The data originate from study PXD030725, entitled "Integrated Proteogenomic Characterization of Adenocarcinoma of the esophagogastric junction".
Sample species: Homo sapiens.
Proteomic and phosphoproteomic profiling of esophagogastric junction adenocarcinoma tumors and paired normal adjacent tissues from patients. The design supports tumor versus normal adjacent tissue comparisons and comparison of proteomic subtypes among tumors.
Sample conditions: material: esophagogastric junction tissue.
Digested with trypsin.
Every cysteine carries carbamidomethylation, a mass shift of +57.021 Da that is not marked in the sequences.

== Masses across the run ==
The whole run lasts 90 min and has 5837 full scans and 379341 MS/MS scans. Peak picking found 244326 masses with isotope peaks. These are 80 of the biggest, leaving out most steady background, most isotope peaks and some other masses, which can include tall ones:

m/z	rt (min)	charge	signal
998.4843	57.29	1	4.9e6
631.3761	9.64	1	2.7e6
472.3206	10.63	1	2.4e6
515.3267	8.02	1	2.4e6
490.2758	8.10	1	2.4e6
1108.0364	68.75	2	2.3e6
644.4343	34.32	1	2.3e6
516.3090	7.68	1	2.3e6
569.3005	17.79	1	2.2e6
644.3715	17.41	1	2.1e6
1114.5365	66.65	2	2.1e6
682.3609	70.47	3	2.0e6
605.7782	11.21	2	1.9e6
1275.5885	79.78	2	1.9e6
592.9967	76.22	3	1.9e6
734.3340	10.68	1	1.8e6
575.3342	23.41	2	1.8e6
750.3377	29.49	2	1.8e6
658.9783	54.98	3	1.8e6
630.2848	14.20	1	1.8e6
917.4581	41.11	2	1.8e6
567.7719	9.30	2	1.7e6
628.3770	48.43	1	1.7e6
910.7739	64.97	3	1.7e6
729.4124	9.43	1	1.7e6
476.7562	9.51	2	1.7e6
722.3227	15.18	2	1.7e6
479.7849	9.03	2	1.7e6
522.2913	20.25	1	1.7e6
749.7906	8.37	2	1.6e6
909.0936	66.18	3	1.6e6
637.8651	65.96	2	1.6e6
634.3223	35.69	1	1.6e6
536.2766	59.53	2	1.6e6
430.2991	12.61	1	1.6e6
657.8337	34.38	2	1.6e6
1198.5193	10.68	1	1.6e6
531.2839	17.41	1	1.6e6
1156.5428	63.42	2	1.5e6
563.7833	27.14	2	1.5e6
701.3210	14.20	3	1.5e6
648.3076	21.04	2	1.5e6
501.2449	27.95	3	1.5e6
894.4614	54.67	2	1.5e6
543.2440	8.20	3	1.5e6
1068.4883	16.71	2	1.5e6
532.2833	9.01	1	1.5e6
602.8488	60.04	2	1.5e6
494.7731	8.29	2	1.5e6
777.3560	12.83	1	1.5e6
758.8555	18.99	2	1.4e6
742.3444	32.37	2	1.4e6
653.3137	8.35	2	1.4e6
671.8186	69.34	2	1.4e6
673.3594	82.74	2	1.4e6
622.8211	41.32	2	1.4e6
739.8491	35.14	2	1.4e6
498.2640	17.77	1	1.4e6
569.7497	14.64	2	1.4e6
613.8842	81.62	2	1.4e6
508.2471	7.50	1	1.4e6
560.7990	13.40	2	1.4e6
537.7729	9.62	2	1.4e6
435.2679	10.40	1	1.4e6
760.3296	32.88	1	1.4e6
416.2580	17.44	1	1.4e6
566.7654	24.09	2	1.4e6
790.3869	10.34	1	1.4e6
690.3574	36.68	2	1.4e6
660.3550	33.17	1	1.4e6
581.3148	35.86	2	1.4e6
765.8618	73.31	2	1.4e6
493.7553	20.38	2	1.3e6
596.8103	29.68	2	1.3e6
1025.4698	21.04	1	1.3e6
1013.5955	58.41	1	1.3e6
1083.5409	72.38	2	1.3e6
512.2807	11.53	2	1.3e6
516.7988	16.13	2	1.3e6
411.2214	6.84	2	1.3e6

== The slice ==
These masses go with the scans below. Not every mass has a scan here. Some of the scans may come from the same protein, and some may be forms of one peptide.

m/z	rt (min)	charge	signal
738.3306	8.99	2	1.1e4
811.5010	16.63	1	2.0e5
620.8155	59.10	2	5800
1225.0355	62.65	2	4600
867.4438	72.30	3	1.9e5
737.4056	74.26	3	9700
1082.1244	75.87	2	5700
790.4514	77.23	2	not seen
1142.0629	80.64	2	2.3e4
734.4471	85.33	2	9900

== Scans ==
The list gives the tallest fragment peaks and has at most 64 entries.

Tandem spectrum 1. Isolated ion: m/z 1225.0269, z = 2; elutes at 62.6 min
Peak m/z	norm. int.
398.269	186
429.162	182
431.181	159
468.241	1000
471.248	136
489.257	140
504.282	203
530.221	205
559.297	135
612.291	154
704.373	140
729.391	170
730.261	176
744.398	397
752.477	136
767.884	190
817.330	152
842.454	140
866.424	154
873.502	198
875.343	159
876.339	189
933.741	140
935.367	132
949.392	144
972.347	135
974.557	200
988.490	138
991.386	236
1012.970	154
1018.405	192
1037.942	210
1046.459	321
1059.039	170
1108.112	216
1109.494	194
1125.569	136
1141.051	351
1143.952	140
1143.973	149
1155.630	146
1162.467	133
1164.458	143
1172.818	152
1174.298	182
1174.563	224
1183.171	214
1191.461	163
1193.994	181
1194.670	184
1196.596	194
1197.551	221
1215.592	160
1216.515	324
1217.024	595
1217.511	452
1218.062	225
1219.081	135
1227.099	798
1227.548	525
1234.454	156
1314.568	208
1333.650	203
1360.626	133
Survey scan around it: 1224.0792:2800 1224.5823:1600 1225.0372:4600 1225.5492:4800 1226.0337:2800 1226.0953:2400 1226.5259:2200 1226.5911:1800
Potential peptides:
- NQDATEDTDVQNMNEYLSSFK, 90%
Assigned peaks: 431.181 (DTDV internal) | 468.241 (y4) | 530.221 (b5) | 744.398 (y6) | 875.343 (b8) | 972.347 (b9-H2O) | 1037.942 (y18-NH3^2) | 1046.459 (y18^2) | 1216.515 (parent-NH3^2) | 1217.024 (parent-NH3^2 iso1) | 1217.511 (b11) | 1360.626 (y11)

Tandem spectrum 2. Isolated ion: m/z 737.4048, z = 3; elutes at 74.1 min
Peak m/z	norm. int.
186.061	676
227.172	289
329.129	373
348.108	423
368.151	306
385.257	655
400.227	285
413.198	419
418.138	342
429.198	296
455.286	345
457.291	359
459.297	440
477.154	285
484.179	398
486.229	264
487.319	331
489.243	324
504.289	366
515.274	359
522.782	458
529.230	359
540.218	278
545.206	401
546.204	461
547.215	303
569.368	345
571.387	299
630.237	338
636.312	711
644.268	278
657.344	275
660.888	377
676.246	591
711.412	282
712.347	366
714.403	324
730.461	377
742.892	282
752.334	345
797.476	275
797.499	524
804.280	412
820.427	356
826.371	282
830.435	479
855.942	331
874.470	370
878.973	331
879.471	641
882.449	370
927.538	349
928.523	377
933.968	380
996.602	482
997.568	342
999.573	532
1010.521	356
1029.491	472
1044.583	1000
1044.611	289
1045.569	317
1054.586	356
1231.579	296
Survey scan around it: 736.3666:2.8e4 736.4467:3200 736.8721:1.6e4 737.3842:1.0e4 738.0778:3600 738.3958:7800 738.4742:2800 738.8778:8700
Potential peptides:
- ILVEPACGAALAAVYSHVIQK, 90%
Assigned peaks: 227.172 (b2) | 455.286 (b4) | 487.319 (y4) | 711.412 (y6) | 714.403 (y14^2) | 874.470 (y7) | 933.968 (y18-H2O^2) | 1044.583 (y9)

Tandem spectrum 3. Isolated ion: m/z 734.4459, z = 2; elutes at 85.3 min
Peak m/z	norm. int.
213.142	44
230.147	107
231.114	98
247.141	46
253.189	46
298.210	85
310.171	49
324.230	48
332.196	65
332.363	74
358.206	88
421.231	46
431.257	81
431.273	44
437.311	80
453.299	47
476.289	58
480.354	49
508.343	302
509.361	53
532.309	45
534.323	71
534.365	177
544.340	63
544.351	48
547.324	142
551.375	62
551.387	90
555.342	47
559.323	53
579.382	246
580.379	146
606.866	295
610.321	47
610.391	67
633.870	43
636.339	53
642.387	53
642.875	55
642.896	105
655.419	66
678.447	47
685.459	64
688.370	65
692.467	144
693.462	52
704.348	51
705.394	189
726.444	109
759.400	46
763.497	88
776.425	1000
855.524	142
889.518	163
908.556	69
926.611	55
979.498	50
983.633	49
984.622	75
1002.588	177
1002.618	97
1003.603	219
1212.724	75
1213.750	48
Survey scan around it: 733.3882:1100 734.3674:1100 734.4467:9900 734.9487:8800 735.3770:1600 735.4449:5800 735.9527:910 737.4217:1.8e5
Potential peptides:
- (-17.03)-QKLLLAQLHHRK, 55%
Assigned peaks: 551.387 (a5) | 559.323 (y4-H2O) | 579.382 (b5) | 889.518 (y7) | 1002.588 (y8)

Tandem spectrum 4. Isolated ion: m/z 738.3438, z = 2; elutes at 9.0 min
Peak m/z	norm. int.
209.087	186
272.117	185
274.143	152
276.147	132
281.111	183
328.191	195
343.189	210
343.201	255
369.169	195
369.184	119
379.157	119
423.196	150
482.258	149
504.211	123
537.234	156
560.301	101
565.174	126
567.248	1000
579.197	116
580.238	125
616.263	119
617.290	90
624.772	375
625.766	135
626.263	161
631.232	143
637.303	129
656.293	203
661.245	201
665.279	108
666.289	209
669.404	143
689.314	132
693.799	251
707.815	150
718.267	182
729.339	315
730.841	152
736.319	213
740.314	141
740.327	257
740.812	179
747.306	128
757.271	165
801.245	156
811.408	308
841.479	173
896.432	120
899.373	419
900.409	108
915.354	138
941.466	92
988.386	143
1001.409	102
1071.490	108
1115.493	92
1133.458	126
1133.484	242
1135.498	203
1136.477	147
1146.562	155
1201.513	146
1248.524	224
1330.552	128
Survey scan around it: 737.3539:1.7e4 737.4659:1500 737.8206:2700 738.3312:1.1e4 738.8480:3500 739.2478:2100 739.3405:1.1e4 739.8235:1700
Potential peptides:
- VKDPHYAEMEEK, 99%
Assigned peaks: 343.201 (b3) | 567.248 (y9^2) | 624.772 (y10^2) | 656.293 (b11-H2O^2) | 665.279 (y5) | 729.339 (parent-H2O^2) | 736.319 (y6) | 811.408 (b7) | 899.373 (y7) | 1071.490 (b9) | 1115.493 (y9-H2O) | 1133.484 (y9) | 1248.524 (y10)

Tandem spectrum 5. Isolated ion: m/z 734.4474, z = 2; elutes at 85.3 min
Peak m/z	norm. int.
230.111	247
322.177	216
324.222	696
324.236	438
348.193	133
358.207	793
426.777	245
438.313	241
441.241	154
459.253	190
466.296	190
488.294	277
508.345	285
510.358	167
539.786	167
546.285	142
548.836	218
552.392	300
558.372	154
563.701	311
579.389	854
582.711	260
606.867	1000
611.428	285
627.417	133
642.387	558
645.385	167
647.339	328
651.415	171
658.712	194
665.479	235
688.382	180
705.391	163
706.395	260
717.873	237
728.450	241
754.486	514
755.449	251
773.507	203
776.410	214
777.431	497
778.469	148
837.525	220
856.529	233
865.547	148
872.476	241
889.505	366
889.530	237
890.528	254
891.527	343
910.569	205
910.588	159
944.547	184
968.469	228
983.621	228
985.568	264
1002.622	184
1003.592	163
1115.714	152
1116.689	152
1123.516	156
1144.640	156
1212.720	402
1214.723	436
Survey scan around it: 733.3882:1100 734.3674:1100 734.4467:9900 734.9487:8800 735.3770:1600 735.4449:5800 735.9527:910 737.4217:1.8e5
Potential peptides:
- (-17.03)-QKLLLAQLHHRK, 85%
Assigned peaks: 466.296 (b4) | 579.389 (b5) | 778.469 (b7) | 872.476 (y7-NH3) | 889.505 (y7) | 985.568 (y8-NH3)

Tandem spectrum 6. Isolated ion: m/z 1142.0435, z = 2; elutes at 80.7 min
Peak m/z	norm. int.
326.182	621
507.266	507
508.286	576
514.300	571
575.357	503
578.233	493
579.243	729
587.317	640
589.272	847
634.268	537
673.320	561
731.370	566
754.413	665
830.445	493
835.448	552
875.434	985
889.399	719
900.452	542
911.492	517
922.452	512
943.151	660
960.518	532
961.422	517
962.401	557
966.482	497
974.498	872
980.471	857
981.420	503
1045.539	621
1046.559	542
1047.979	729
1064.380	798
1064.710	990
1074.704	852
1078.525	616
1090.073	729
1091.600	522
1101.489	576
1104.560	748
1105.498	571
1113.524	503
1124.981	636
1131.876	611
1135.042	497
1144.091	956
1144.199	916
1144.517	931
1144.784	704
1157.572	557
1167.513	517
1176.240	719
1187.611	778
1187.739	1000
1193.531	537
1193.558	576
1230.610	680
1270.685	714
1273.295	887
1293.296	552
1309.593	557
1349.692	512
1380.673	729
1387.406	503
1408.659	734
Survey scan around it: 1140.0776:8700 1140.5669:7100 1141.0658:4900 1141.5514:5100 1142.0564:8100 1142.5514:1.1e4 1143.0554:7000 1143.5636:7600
Potential peptides:
- TSQDFSSLTEAAAVALIQDCR, 90%
Assigned peaks: 578.233 (y4) | 579.243 (b5) | 673.320 (y5-H2O) | 875.434 (y7) | 974.498 (y8) | 1045.539 (y9) | 1167.513 (b11) | 1187.611 (y11) | 1309.593 (b13) | 1408.659 (b14)

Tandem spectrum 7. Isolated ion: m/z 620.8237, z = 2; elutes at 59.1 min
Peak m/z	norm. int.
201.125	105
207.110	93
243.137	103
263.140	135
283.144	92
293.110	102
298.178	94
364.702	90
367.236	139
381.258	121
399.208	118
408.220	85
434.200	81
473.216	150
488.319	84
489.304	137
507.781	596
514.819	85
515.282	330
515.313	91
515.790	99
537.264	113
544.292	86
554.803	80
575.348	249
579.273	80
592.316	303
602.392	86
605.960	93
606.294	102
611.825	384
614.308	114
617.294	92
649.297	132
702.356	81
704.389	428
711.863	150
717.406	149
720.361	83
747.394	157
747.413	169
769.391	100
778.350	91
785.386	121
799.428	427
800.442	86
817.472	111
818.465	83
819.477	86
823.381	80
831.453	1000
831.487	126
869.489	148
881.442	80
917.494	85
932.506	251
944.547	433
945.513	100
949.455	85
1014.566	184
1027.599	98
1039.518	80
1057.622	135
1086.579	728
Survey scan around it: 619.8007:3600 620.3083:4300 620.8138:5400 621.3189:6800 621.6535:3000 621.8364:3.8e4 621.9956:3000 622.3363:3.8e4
Potential peptides:
- GPGPDLESLISR, 99%
Assigned peaks: 488.319 (y4) | 515.282 (y9^2) | 537.264 (b6) | 575.348 (y5) | 592.316 (y11^2) | 611.825 (parent-H2O^2) | 704.389 (y6) | 800.442 (y7-NH3) | 817.472 (y7) | 932.506 (y8) | 1086.579 (y10)

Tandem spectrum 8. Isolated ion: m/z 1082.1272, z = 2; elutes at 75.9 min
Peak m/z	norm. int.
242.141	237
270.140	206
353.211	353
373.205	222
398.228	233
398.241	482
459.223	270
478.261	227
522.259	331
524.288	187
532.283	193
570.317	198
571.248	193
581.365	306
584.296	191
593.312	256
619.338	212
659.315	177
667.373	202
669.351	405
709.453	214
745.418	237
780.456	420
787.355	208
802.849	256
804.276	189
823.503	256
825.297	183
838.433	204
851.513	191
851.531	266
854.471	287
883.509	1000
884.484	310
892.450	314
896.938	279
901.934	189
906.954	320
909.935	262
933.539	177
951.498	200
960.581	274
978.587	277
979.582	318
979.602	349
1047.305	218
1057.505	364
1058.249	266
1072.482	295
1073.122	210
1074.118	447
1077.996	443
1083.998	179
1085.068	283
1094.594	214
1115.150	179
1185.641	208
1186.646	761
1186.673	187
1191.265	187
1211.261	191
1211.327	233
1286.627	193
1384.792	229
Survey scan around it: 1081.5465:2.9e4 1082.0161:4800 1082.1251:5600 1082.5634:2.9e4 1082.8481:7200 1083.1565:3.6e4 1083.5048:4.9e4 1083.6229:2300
Potential peptides:
- QLGVPATIVVPSTTPALTIER, 60%
Assigned peaks: 398.241 (b4) | 478.261 (b5-NH3) | 667.373 (b7) | 780.456 (b8) | 883.509 (y17^2) | 960.581 (b10-H2O) | 978.587 (b10) | 979.582 (b10 iso1) | 1073.122 (parent-H2O^2) | 1185.641 (y11)

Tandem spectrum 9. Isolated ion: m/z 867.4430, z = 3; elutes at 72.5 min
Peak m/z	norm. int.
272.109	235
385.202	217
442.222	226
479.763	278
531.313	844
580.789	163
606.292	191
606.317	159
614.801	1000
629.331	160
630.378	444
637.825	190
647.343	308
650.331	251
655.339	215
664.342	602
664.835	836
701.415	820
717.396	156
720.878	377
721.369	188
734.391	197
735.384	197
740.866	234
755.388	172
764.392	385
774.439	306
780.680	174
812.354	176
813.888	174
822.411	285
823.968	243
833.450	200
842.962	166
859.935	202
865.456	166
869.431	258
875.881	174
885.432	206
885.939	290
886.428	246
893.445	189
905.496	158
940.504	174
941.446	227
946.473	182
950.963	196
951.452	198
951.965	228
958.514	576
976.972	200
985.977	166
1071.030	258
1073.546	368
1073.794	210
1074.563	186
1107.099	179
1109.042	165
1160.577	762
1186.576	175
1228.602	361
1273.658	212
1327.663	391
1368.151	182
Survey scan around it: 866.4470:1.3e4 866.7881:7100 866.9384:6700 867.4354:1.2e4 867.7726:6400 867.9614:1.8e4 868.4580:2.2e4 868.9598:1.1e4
Potential peptides:
- LFQEHPIFSEVISDQEAVAAIEK, 99%
Assigned peaks: 479.763 (y9^2) | 531.313 (y5) | 580.789 (y11^2) | 606.292 (b10-NH3^2) | 614.801 (b10^2) | 630.378 (y6) | 655.339 (b11-H2O^2) | 664.342 (b11^2) | 701.415 (y7) | 720.878 (b12^2) | 755.388 (b13-H2O^2) | 764.392 (b13^2) | 859.935 (y16-NH3^2) | 865.456 (b7) | 885.939 (b15^2) | 940.504 (y9-H2O) | 941.446 (b16-H2O^2) | 958.514 (y9) | 976.972 (b17-H2O^2) | 985.977 (b17^2) | 1071.030 (b19^2) | 1073.546 (y10) | 1160.577 (y11) | 1228.602 (b10) | 1273.658 (y12) | 1327.663 (b11)

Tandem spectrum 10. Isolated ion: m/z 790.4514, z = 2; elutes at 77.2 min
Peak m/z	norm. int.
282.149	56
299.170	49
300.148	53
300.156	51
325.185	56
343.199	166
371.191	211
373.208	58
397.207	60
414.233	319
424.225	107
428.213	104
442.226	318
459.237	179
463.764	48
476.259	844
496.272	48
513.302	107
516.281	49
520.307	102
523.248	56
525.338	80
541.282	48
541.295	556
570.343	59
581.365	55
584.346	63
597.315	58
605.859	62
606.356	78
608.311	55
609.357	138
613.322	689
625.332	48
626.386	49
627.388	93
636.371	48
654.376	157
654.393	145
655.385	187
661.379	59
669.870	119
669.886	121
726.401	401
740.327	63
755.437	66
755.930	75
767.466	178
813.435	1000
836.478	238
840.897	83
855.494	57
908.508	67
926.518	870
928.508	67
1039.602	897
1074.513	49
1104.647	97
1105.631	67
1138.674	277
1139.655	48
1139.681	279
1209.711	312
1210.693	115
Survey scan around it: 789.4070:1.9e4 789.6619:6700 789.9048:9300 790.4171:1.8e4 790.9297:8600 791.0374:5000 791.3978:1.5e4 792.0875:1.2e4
Potential peptides:
- AGIEAVLLSLHPGFR, 99%
Assigned peaks: 300.156 (GIE internal) | 343.199 (a4) | 371.191 (b4) | 414.233 (a5) | 424.225 (b5-H2O) | 442.226 (b5) | 459.237 (y4-NH3) | 463.764 (y8^2) | 476.259 (y4) | 513.302 (a6) | 520.307 (y9^2) | 541.295 (b6) | 613.322 (y5) | 626.386 (a7) | 636.371 (b7-H2O) | 654.376 (b7) | 669.886 (y12^2) | 726.401 (y6) | 767.466 (b8) | 813.435 (y7) | 836.478 (b9-H2O) | 908.508 (y8-H2O) | 926.518 (y8) | 1039.602 (y9) | 1104.647 (b11) | 1138.674 (y10) | 1139.681 (y10 iso1) | 1209.711 (y11)

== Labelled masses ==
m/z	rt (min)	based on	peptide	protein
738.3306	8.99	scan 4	VKDPHYAEMEEK	CHD3
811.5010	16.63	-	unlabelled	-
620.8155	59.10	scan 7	GPGPDLESLISR	GDPGP1
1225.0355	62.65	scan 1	NQDATEDTDVQNMNEYLSSFK	CHD3
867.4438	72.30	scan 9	LFQEHPIFSEVISDQEAVAAIEK	SDS
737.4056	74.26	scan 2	ILVEPACGAALAAVYSHVIQK	SDS
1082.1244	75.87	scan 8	QLGVPATIVVPSTTPALTIER (uncertain)	SDS, if the peptide is right
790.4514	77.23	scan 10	AGIEAVLLSLHPGFR	GDPGP1
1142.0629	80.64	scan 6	TSQDFSSLTEAAAVALIQDCR	GDPGP1
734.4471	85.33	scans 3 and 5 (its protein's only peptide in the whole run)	(-17.03)-QKLLLAQLHHRK	IQCF3 (rests on one peptide)

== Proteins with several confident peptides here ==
- Scans 1 and 4: 2 peptides of Chromodomain-helicase-DNA-binding protein 3 (CHD3, Q12873). These scans cover residues 609-620 and 1267-1287 of its 2000 residues.
- Scans 2 and 9: 2 peptides of L-serine dehydratase/L-threonine deaminase (SDS, P20132). These scans cover residues 235-257 and 264-284 of its 328 residues. Scan 8 may belong here too.
- Scans 6, 7 and 10: 3 peptides of GDP-D-glucose phosphorylase 1 (GDPGP1, Q6ZNW5). These scans cover residues 188-202, 261-272 and 343-363 of its 385 residues.